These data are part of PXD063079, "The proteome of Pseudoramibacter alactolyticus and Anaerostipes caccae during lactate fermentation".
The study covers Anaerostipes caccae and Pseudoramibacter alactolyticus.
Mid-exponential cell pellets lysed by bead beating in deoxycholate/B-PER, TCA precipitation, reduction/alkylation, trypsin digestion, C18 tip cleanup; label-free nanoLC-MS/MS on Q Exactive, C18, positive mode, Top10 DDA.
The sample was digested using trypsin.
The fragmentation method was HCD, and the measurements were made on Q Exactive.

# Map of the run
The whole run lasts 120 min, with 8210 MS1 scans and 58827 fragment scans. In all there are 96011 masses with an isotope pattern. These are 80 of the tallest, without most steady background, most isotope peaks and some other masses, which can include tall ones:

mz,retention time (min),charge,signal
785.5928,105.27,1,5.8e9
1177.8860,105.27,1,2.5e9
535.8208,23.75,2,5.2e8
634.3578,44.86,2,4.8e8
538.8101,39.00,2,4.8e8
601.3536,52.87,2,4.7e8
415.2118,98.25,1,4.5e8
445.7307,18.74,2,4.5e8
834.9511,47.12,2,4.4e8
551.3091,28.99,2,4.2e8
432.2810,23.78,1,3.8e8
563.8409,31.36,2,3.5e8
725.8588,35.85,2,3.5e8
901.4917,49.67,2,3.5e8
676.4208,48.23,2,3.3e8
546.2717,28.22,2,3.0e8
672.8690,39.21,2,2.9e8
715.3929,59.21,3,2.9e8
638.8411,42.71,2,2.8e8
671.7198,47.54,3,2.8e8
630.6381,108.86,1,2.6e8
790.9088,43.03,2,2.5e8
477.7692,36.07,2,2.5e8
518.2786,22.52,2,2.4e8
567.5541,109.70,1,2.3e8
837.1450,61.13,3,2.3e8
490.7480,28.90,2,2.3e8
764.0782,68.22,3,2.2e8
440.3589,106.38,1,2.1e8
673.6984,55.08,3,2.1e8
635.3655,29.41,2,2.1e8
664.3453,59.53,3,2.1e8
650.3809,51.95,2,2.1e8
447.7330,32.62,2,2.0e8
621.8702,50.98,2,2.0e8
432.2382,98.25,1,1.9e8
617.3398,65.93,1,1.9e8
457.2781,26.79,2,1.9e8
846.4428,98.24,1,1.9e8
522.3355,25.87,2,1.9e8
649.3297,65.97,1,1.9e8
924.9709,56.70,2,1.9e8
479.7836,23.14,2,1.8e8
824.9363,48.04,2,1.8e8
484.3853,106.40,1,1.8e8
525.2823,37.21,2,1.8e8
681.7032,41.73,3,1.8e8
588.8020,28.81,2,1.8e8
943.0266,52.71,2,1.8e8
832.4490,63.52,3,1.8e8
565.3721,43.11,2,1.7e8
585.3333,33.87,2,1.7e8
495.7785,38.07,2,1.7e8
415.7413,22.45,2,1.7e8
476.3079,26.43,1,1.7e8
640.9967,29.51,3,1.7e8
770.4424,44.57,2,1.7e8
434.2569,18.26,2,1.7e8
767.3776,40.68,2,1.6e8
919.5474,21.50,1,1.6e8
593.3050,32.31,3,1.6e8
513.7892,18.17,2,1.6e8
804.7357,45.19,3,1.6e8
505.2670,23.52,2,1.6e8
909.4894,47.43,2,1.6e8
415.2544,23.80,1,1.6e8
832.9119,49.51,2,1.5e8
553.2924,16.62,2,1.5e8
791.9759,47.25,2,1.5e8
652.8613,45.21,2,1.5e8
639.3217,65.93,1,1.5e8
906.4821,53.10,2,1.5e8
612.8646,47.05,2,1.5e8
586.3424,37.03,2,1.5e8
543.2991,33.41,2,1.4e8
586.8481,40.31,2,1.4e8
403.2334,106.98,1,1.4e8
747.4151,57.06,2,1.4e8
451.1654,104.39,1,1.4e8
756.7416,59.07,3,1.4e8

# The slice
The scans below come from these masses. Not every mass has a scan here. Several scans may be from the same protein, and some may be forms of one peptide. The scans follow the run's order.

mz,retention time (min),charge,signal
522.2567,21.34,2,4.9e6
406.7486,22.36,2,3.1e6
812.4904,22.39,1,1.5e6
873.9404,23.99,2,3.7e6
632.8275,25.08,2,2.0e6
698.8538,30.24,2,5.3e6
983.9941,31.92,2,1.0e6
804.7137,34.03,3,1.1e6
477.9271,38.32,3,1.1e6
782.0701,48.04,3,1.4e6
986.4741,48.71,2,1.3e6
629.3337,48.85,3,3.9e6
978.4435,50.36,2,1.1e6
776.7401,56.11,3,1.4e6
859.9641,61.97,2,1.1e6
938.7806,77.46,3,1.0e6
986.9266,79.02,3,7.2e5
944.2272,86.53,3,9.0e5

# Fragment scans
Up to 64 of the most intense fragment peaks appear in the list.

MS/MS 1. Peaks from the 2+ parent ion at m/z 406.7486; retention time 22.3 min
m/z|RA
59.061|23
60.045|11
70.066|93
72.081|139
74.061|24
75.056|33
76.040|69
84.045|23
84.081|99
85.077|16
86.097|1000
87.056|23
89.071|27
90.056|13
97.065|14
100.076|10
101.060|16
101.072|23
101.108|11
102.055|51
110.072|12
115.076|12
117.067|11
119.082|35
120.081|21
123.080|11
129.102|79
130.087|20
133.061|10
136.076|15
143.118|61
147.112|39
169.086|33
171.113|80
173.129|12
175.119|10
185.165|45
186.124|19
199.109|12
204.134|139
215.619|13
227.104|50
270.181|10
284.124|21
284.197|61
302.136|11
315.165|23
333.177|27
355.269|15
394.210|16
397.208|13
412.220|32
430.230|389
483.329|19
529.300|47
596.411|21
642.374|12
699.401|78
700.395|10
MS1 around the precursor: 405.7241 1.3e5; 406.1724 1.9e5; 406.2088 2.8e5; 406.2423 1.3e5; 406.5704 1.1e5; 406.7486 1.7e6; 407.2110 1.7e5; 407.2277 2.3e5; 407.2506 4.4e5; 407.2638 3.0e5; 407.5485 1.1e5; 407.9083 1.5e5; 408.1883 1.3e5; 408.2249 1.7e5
Ion assignments: 147.112 -> y(1), 204.134 -> y(2), 333.177 -> y(3), 430.230 -> y(4), 215.619 -> y(4)^2, 529.300 -> y(5), 642.374 -> y(6), 699.401 -> y(7), 171.113 -> b(2), 284.197 -> b(3), 129.102 -> y(1)-H2O, 130.087 -> y(1)-NH3, 186.124 -> y(2)-H2O, 315.165 -> y(3)-H2O, 412.220 -> y(4)-H2O, 143.118 -> a(2), 199.109 -> int(PE-CO), 227.104 -> int(PE), 270.181 -> int(GLV), 284.124 -> int(PEG), 70.066 -> immonium P, 72.081 -> immonium V, 84.045 -> immonium E-H2O, 84.081 -> immonium K-NH3, 86.097 -> immonium L/I, 101.108 -> immonium K, 102.055 -> immonium E
Ranking: {"LGLVPEGK": "99%"}

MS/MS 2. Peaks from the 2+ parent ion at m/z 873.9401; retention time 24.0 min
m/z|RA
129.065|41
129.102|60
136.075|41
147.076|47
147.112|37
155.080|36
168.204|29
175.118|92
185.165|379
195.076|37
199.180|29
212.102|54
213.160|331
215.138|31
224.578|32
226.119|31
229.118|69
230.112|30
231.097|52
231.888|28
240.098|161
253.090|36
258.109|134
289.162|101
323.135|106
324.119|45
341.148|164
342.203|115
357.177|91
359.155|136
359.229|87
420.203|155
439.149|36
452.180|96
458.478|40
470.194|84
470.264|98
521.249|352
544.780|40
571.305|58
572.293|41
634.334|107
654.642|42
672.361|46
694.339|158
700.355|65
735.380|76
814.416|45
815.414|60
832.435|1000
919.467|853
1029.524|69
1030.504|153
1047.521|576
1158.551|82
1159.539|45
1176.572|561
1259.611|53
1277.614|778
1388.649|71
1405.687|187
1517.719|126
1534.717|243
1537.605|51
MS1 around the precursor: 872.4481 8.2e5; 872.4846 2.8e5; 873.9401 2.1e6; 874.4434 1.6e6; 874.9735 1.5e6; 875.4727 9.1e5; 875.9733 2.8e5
Ion assignments: 175.118 -> y(1), 289.162 -> y(2), 420.203 -> y(3), 521.249 -> y(4), 634.334 -> y(5), 735.380 -> y(6), 832.435 -> y(7), 919.467 -> y(8), 1047.521 -> y(9), 1176.572 -> y(10), 1277.614 -> y(11), 1405.687 -> y(12), 1534.717 -> y(13), 213.160 -> b(2), 342.203 -> b(3), 470.264 -> b(4), 571.305 -> b(5), 700.355 -> b(6), 814.416 -> y(7)-H2O, 815.414 -> y(7)-NH3, 1029.524 -> y(9)-H2O, 1030.504 -> y(9)-NH3, 1158.551 -> y(10)-H2O, 1159.539 -> y(10)-NH3, 1259.611 -> y(11)-H2O, 1388.649 -> y(12)-NH3, 694.339 -> y(12)-H2O^2, 185.165 -> a(2), 672.361 -> a(6), 212.102 -> int(QT-H2O), 215.138 -> int(TL), 229.118 -> int(VE), 230.112 -> int(QT), 231.097 -> int(TE), 240.098 -> int(EQ-H2O), 258.109 -> int(EQ), 341.148 -> int(EQT-H2O), 357.177 -> int(VEQ), 359.155 -> int(EQT)
Ranking: {"IVEQTEQSPTLTMNR": "99%"}

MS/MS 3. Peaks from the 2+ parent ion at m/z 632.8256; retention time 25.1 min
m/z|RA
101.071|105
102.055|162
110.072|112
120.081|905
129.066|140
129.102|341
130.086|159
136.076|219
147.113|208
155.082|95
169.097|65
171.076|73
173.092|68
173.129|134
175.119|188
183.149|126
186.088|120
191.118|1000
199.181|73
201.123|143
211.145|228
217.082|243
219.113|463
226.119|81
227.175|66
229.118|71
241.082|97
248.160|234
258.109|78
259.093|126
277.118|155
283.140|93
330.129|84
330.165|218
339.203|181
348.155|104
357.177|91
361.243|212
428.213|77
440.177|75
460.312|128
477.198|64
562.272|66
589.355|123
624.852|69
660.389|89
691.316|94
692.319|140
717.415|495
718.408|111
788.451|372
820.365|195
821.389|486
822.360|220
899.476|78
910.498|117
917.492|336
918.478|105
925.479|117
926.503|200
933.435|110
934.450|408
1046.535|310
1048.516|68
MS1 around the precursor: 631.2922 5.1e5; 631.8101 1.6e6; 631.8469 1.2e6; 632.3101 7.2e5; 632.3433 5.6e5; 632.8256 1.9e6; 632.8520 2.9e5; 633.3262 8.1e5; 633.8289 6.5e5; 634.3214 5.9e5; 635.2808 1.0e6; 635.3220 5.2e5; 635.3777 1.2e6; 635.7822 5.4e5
Ion assignments: 147.113 -> y(1), 248.160 -> y(2), 361.243 -> y(3), 460.312 -> y(4), 589.355 -> y(5), 660.389 -> y(6), 717.415 -> y(7), 788.451 -> y(8), 917.492 -> y(9), 1046.535 -> y(10), 219.113 -> b(2), 348.155 -> b(3), 477.198 -> b(4), 129.102 -> y(1)-H2O, 130.086 -> y(1)-NH3, 899.476 -> y(9)-H2O, 191.118 -> a(2), 101.071 -> int(AG-CO), 129.066 -> int(AG), 201.123 -> int(EV-CO), 229.118 -> int(EV), 241.082 -> int(EE-H2O), 258.109 -> int(EAG), 259.093 -> int(EE), 277.118 -> int(FE), 330.129 -> int(EEA), 357.177 -> int(GAEV), 102.055 -> immonium E, 120.081 -> immonium F
Ranking: {"AFEEAGAEVITK": "99%"}

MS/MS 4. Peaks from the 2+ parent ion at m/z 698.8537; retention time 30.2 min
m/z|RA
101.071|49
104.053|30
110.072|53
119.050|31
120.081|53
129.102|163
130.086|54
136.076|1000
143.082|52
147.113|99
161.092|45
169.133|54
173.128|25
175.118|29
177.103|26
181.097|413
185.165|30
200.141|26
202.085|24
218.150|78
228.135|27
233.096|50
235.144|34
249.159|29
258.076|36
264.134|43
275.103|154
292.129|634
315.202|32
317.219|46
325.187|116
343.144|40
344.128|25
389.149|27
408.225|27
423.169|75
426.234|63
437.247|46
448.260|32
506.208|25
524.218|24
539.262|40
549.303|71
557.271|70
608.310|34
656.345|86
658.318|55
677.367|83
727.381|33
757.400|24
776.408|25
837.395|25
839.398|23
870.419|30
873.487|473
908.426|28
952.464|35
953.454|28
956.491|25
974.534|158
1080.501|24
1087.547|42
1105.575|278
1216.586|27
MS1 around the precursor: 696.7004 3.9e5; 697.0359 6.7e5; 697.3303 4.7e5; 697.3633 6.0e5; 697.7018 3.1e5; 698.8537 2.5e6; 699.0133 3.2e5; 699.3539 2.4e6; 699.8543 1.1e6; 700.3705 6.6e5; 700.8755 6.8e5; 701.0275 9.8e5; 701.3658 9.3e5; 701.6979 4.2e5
Ion assignments: 147.113 -> y(1), 218.150 -> y(2), 317.219 -> y(3), 448.260 -> y(4), 549.303 -> y(5), 677.367 -> y(6), 873.487 -> y(8), 437.247 -> y(8)^2, 974.534 -> y(9), 1105.575 -> y(10), 292.129 -> b(2), 423.169 -> b(3), 524.218 -> b(4), 129.102 -> y(1)-H2O, 130.086 -> y(1)-NH3, 200.141 -> y(2)-H2O, 608.310 -> y(11)-H2O^2, 275.103 -> b(2)-NH3, 506.208 -> b(4)-H2O, 264.134 -> a(2), 228.135 -> int(VQ), 233.096 -> int(MT), 325.187 -> int(PVQ), 426.234 -> int(TPVQ), 656.345 -> int(PVQTMV), 101.071 -> immonium Q, 104.053 -> immonium M, 136.076 -> immonium Y
Ranking: {"YQMTPVQTMVAK": "99%"}

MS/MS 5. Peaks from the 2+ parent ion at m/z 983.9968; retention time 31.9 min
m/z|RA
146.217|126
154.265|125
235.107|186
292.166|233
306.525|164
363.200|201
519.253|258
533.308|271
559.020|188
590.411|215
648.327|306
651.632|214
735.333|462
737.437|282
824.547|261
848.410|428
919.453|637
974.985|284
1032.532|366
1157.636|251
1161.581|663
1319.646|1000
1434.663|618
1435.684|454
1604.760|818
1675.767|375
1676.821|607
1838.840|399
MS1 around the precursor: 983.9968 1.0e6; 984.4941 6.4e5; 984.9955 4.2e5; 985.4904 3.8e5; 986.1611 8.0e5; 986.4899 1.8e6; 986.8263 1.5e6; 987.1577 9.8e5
Ion assignments: 519.253 -> y(4), 735.333 -> y(6), 848.410 -> y(7), 919.453 -> y(8), 1032.532 -> y(9), 1161.581 -> y(10), 1319.646 -> y(12), 1434.663 -> y(13), 1604.760 -> y(15), 1838.840 -> y(17), 292.166 -> b(2), 363.200 -> b(3), 533.308 -> b(5), 648.327 -> b(6), 974.985 -> parent-H2O^2, 235.107 -> int(YA)
Ranking: {"KYAGLDGTELAISESQER": "99%"}

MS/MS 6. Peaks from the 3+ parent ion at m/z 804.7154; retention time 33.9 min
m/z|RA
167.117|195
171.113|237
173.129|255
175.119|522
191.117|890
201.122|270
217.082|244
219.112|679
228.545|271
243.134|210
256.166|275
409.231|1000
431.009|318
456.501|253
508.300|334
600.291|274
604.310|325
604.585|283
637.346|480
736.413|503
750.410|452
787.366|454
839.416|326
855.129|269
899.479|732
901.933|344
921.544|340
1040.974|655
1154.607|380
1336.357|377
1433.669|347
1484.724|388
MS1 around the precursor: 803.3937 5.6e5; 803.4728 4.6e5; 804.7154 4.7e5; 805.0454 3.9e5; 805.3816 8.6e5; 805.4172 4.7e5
Ion assignments: 175.119 -> y(1), 409.231 -> y(3), 508.300 -> y(4), 637.346 -> y(5), 736.413 -> y(6), 899.479 -> y(7), 1484.724 -> y(12), 1040.974 -> y(18)^2, 219.112 -> b(2), 191.117 -> a(2), 217.082 -> int(DT)
Ranking: {"AFLDTN(deam)GAHQENDVYVEVPHR": "80%", "AFLDTNGAHQEN(deam)DVYVEVPHR": "5%"}

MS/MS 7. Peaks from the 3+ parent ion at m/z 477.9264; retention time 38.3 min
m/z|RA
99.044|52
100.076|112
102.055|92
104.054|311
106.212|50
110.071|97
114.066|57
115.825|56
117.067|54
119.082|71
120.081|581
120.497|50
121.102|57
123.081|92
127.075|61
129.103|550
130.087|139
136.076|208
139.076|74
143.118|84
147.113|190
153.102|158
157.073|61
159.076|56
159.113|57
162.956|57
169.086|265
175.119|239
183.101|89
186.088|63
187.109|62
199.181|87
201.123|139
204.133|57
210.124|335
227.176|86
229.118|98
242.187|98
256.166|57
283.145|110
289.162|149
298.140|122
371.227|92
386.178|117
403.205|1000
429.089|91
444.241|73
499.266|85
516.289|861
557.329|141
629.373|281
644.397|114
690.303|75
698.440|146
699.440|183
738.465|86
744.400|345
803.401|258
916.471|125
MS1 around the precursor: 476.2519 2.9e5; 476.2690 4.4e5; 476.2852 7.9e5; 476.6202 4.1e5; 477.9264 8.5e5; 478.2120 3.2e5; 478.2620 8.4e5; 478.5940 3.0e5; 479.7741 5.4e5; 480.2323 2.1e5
Ion assignments: 175.119 -> y(1), 289.162 -> y(2), 403.205 -> y(3), 516.289 -> y(4), 629.373 -> y(5), 744.400 -> y(6), 242.187 -> b(2), 371.227 -> b(3), 557.329 -> b(5), 803.401 -> b(7), 916.471 -> b(8), 386.178 -> y(3)-NH3, 499.266 -> y(4)-NH3, 159.113 -> int(SV-CO), 187.109 -> int(SV), 199.181 -> int(LL-CO), 201.123 -> int(DL-CO), 227.176 -> int(LL), 229.118 -> int(DL), 102.055 -> immonium E, 104.054 -> immonium M
Ranking: {"LKESVMDLLNNR": "98%"}

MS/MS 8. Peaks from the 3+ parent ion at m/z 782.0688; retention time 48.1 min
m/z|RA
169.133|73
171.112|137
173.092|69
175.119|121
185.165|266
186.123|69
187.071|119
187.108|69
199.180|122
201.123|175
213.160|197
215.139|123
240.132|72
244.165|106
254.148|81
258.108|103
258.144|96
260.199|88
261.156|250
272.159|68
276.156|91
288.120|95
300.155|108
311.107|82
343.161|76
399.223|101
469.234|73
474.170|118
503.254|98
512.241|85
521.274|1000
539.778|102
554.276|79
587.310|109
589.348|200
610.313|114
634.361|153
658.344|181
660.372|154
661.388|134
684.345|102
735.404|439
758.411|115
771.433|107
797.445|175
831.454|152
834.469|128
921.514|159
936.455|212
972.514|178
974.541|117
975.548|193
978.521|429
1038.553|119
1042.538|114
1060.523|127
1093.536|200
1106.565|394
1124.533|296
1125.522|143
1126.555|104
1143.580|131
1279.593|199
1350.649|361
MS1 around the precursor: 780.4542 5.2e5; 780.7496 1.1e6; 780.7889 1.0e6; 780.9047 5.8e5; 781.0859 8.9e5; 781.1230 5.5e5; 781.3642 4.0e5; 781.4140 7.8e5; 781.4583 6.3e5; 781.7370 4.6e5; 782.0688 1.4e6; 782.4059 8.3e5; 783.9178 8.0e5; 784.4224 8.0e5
Ion assignments: 261.156 -> y(3), 521.274 -> y(5), 634.361 -> y(6), 735.404 -> y(7), 834.469 -> y(8), 921.514 -> y(9), 978.521 -> y(10), 1106.565 -> y(12), 186.123 -> b(2), 936.455 -> b(8), 512.241 -> b(9)^2, 1124.533 -> b(10), 187.108 -> y(2)-NH3, 610.313 -> b(11)-H2O^2, 254.148 -> int(TIG-H2O), 272.159 -> int(TIG), 399.223 -> int(GLVE)
Ranking: {"KGLVEM(ox)FDSTIGAGSVTLPYGGK with an M+1 precursor": "99%"}

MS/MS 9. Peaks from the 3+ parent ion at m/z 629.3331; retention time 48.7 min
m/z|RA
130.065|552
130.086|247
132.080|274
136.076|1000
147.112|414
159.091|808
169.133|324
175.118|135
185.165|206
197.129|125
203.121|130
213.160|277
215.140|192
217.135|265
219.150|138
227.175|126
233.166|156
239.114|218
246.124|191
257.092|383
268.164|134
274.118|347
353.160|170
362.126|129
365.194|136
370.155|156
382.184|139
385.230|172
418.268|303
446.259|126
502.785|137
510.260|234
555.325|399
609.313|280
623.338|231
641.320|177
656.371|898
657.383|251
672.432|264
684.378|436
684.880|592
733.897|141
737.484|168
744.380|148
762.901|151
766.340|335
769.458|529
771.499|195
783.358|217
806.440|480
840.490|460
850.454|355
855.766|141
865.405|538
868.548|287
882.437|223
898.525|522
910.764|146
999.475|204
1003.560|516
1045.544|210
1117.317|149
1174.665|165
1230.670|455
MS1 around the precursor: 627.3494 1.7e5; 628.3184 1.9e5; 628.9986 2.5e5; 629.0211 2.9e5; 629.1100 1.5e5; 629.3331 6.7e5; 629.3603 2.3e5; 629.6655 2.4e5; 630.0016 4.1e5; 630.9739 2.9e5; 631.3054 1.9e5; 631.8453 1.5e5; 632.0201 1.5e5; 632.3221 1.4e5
Ion assignments: 147.112 -> y(1), 418.268 -> y(4), 555.325 -> y(5), 656.371 -> y(6), 769.458 -> y(7), 385.230 -> y(7)^2, 840.490 -> y(8), 1003.560 -> y(9), 1230.670 -> y(12), 684.378 -> y(13)^2, 806.440 -> y(15)^2, 274.118 -> b(2), 783.358 -> b(7), 882.437 -> b(8), 130.086 -> y(1)-NH3, 353.160 -> b(3)-H2O, 246.124 -> a(2), 197.129 -> int(IT-H2O), 215.140 -> int(IT), 239.114 -> int(TH), 365.194 -> int(HGAV), 609.313 -> int(PFHGAV), 136.076 -> immonium Y, 159.091 -> immonium W, 684.880 -> y(13)^2 iso1
Ranking: {"WSPFHGAVYAITHSIAK with an M+1 precursor": "99%"}

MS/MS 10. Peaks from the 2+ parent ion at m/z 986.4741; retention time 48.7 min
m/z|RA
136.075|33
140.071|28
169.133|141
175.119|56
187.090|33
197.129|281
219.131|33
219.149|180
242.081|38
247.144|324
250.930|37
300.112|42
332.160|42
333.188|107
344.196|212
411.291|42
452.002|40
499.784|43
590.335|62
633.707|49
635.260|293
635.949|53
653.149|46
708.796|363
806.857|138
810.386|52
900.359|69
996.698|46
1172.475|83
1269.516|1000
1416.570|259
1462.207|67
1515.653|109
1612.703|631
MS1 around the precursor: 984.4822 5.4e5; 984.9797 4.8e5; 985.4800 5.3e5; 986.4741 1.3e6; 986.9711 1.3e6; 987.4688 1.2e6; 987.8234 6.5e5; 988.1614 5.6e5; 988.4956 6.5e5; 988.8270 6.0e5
Ion assignments: 175.119 -> y(1), 333.188 -> y(3), 900.359 -> y(7), 1172.475 -> y(10), 1269.516 -> y(11), 635.260 -> y(11)^2, 708.796 -> y(12)^2, 1515.653 -> y(13), 1612.703 -> y(14), 806.857 -> y(14)^2, 247.144 -> b(2), 219.149 -> a(2), 169.133 -> int(PV-CO), 197.129 -> int(PV), 344.196 -> int(PVF), 136.075 -> immonium Y
Ranking: {"VFIPVFPGTNC(cam)EYDSAR": "99%"}

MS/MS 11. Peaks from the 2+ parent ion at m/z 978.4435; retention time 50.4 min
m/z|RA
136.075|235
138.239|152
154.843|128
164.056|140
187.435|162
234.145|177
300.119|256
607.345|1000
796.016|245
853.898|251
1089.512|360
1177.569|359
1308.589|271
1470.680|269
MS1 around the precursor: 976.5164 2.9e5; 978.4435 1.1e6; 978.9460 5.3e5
Ion assignments: 234.145 -> y(2), 607.345 -> y(5), 1089.512 -> y(9), 300.119 -> b(3)-H2O, 136.075 -> immonium Y
Ranking: {"TDTVTMMSYGFDPYLSK": "60%"}

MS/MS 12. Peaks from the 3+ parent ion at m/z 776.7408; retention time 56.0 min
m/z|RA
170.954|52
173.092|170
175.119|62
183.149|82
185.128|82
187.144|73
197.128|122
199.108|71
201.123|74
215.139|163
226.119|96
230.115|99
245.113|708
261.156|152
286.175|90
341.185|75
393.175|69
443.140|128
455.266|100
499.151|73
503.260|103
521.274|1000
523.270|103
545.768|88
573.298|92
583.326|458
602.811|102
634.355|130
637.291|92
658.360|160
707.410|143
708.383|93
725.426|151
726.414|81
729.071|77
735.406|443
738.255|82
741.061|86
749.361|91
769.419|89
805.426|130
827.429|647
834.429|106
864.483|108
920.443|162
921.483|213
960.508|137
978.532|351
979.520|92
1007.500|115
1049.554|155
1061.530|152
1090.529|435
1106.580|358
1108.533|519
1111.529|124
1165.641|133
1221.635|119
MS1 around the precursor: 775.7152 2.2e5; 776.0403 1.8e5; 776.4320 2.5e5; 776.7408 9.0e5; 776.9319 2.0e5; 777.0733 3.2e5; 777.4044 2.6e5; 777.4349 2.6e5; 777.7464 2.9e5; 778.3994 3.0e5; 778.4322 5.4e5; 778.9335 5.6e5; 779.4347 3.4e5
Ion assignments: 261.156 -> y(3), 521.274 -> y(5), 634.355 -> y(6), 735.406 -> y(7), 978.532 -> y(10), 1049.554 -> y(11), 1106.580 -> y(12), 658.360 -> b(6), 805.426 -> b(7), 920.443 -> b(8), 1007.500 -> b(9), 1108.533 -> b(10), 1221.635 -> b(11), 960.508 -> y(10)-H2O, 1090.529 -> b(10)-H2O, 545.768 -> b(10)-H2O^2, 602.811 -> b(11)-NH3^2, 187.144 -> int(TI-CO), 197.128 -> int(TI-H2O), 201.123 -> int(VT), 215.139 -> int(TI)
Ranking: {"KGLVEMFDSTIGAGSVTLPYGGK with an M+1 precursor": "99%"}

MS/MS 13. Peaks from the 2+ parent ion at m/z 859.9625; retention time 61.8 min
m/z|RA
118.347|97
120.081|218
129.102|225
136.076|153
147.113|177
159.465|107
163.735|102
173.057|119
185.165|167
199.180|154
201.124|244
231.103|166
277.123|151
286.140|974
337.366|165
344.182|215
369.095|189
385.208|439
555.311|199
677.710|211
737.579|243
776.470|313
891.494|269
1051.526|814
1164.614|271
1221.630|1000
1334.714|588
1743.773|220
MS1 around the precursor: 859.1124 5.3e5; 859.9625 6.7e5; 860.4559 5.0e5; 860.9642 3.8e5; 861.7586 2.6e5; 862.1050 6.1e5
Ion assignments: 147.113 -> y(1), 776.470 -> y(7), 891.494 -> y(8), 1051.526 -> y(9), 1164.614 -> y(10), 1221.630 -> y(11), 1334.714 -> y(12), 173.057 -> b(2), 286.140 -> b(3), 385.208 -> b(4), 555.311 -> b(6), 129.102 -> y(1)-H2O, 120.081 -> immonium F
Ranking: {"DGLVLGIC(cam)N(deam)GFQALIK": "98%"}

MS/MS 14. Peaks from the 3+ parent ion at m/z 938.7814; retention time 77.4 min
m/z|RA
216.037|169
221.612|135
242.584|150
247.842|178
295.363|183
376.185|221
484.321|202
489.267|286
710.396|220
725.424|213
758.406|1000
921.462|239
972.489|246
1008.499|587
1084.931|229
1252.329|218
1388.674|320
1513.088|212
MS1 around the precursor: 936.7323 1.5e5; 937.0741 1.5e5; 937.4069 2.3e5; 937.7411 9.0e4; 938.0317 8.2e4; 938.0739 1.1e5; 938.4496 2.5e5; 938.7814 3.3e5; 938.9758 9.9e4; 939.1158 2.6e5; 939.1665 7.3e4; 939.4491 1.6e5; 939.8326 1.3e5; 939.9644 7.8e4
Ion assignments: 489.267 -> y(5), 921.462 -> y(9), 1008.499 -> y(10), 758.406 -> y(15)^2
Ranking: {"DSM(ox)SGTFNDIDVPPTLVSFAVDVADGK with an M+1 precursor": "60%"}

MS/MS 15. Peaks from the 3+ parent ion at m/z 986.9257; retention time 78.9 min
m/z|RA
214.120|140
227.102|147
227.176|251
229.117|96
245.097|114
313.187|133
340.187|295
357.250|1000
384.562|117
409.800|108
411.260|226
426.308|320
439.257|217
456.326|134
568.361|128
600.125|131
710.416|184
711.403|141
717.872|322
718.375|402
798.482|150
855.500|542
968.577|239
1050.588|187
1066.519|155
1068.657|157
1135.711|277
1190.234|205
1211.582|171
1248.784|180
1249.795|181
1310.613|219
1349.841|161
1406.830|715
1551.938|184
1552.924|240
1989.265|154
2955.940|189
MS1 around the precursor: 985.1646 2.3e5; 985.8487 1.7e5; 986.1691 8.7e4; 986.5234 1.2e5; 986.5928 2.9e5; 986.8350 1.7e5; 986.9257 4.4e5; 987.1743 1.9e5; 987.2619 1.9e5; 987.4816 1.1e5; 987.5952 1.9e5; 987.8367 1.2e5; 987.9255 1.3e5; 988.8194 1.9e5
Ion assignments: 357.250 -> y(3), 456.326 -> y(4), 798.482 -> y(7), 855.500 -> y(8), 968.577 -> y(9), 1406.830 -> y(13), 426.308 -> b(4), 1135.711 -> b(11), 568.361 -> b(11)^2, 1248.784 -> b(12), 1349.841 -> b(13), 1551.938 -> b(15), 227.102 -> int(PE), 227.176 -> int(LL), 229.117 -> int(EV), 340.187 -> int(PEL), 411.260 -> int(IPSL), 439.257 -> int(PELV), 1249.795 -> b(12) iso1
Ranking: {"KLAIPSLLLGEITTTPELVLGNEVVPLK with an M+1 precursor": "90%"}

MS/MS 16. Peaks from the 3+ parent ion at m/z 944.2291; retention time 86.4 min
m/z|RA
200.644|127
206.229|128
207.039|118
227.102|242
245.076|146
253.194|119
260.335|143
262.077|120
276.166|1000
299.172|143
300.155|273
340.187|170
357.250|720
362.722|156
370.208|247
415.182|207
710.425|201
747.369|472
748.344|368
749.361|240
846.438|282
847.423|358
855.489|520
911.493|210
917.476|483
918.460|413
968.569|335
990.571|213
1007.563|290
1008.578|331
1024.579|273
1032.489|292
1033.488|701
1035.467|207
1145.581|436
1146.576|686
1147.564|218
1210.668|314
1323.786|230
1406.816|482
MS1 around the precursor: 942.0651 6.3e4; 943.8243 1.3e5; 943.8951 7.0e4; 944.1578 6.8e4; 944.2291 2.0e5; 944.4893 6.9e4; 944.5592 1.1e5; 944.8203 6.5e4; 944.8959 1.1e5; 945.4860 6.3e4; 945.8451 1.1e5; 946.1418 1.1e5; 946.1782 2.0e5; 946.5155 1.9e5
Ion assignments: 357.250 -> y(3), 855.489 -> y(8), 968.569 -> y(9), 1406.816 -> y(13)
Ranking: {"LAIPSLLLGEITTTPELVLGNEVVPLK with an M+1 precursor": "60%"}

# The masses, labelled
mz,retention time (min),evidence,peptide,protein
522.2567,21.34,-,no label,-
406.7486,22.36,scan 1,LGLVPEGK,Phosphoribosylformylglycinamidine synthase (B0MA60)
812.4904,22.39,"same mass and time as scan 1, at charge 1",LGLVPEGK,Phosphoribosylformylglycinamidine synthase (B0MA60)
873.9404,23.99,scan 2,IVEQTEQSPTLTMNR,Phosphoribosylformylglycinamidine synthase (B0MA60)
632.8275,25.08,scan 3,AFEEAGAEVITK,Phosphoribosylformylglycinamidine synthase (B0MA60)
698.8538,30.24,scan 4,YQMTPVQTMVAK,Phosphoribosylformylglycinamidine synthase (B0MA60)
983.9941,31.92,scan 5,KYAGLDGTELAISESQER,Phosphoribosylformylglycinamidine synthase (B0MA60)
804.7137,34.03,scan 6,AFLDTN(deam)GAHQENDVYVEVPHR (uncertain),Phosphoribosylformylglycinamidine synthase (B0MA60)
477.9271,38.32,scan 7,LKESVMDLLNNR,Phosphoribosylformylglycinamidine synthase (B0MA60)
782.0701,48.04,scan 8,KGLVEM(ox)FDSTIGAGSVTLPYGGK with an M+1 precursor,Phosphoribosylformylglycinamidine synthase (B0MA60)
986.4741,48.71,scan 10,VFIPVFPGTNC(cam)EYDSAR,Phosphoribosylformylglycinamidine synthase (B0MA60)
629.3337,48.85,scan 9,WSPFHGAVYAITHSIAK with an M+1 precursor,Phosphoribosylformylglycinamidine synthase (B0MA60)
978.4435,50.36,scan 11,TDTVTMMSYGFDPYLSK (uncertain),"Phosphoribosylformylglycinamidine synthase (B0MA60), if the peptide is right"
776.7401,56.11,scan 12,KGLVEMFDSTIGAGSVTLPYGGK with an M+1 precursor,Phosphoribosylformylglycinamidine synthase (B0MA60)
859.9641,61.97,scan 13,DGLVLGIC(cam)N(deam)GFQALIK,Phosphoribosylformylglycinamidine synthase (B0MA60)
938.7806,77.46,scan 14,DSM(ox)SGTFNDIDVPPTLVSFAVDVADGK with an M+1 precursor (uncertain),"Phosphoribosylformylglycinamidine synthase (B0MA60), if the peptide is right"
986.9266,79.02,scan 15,KLAIPSLLLGEITTTPELVLGNEVVPLK with an M+1 precursor,Phosphoribosylformylglycinamidine synthase (B0MA60)
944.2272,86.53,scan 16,LAIPSLLLGEITTTPELVLGNEVVPLK with an M+1 precursor (uncertain),"Phosphoribosylformylglycinamidine synthase (B0MA60), if the peptide is right"

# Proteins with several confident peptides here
- Scans 1, 2, 3, 4, 5, 6, 7, 8, 9, 10, 12, 13 and 15: 12 peptides of Phosphoribosylformylglycinamidine synthase (ANACAC_00434, B0MA60, Anaerostipes caccae). These scans cover residues 536-553, 604-624, 654-688, 713-729, 914-941, 988-1016 and 1071-1121 of its 1249 residues. Scans 11, 14 and 16 may belong here too.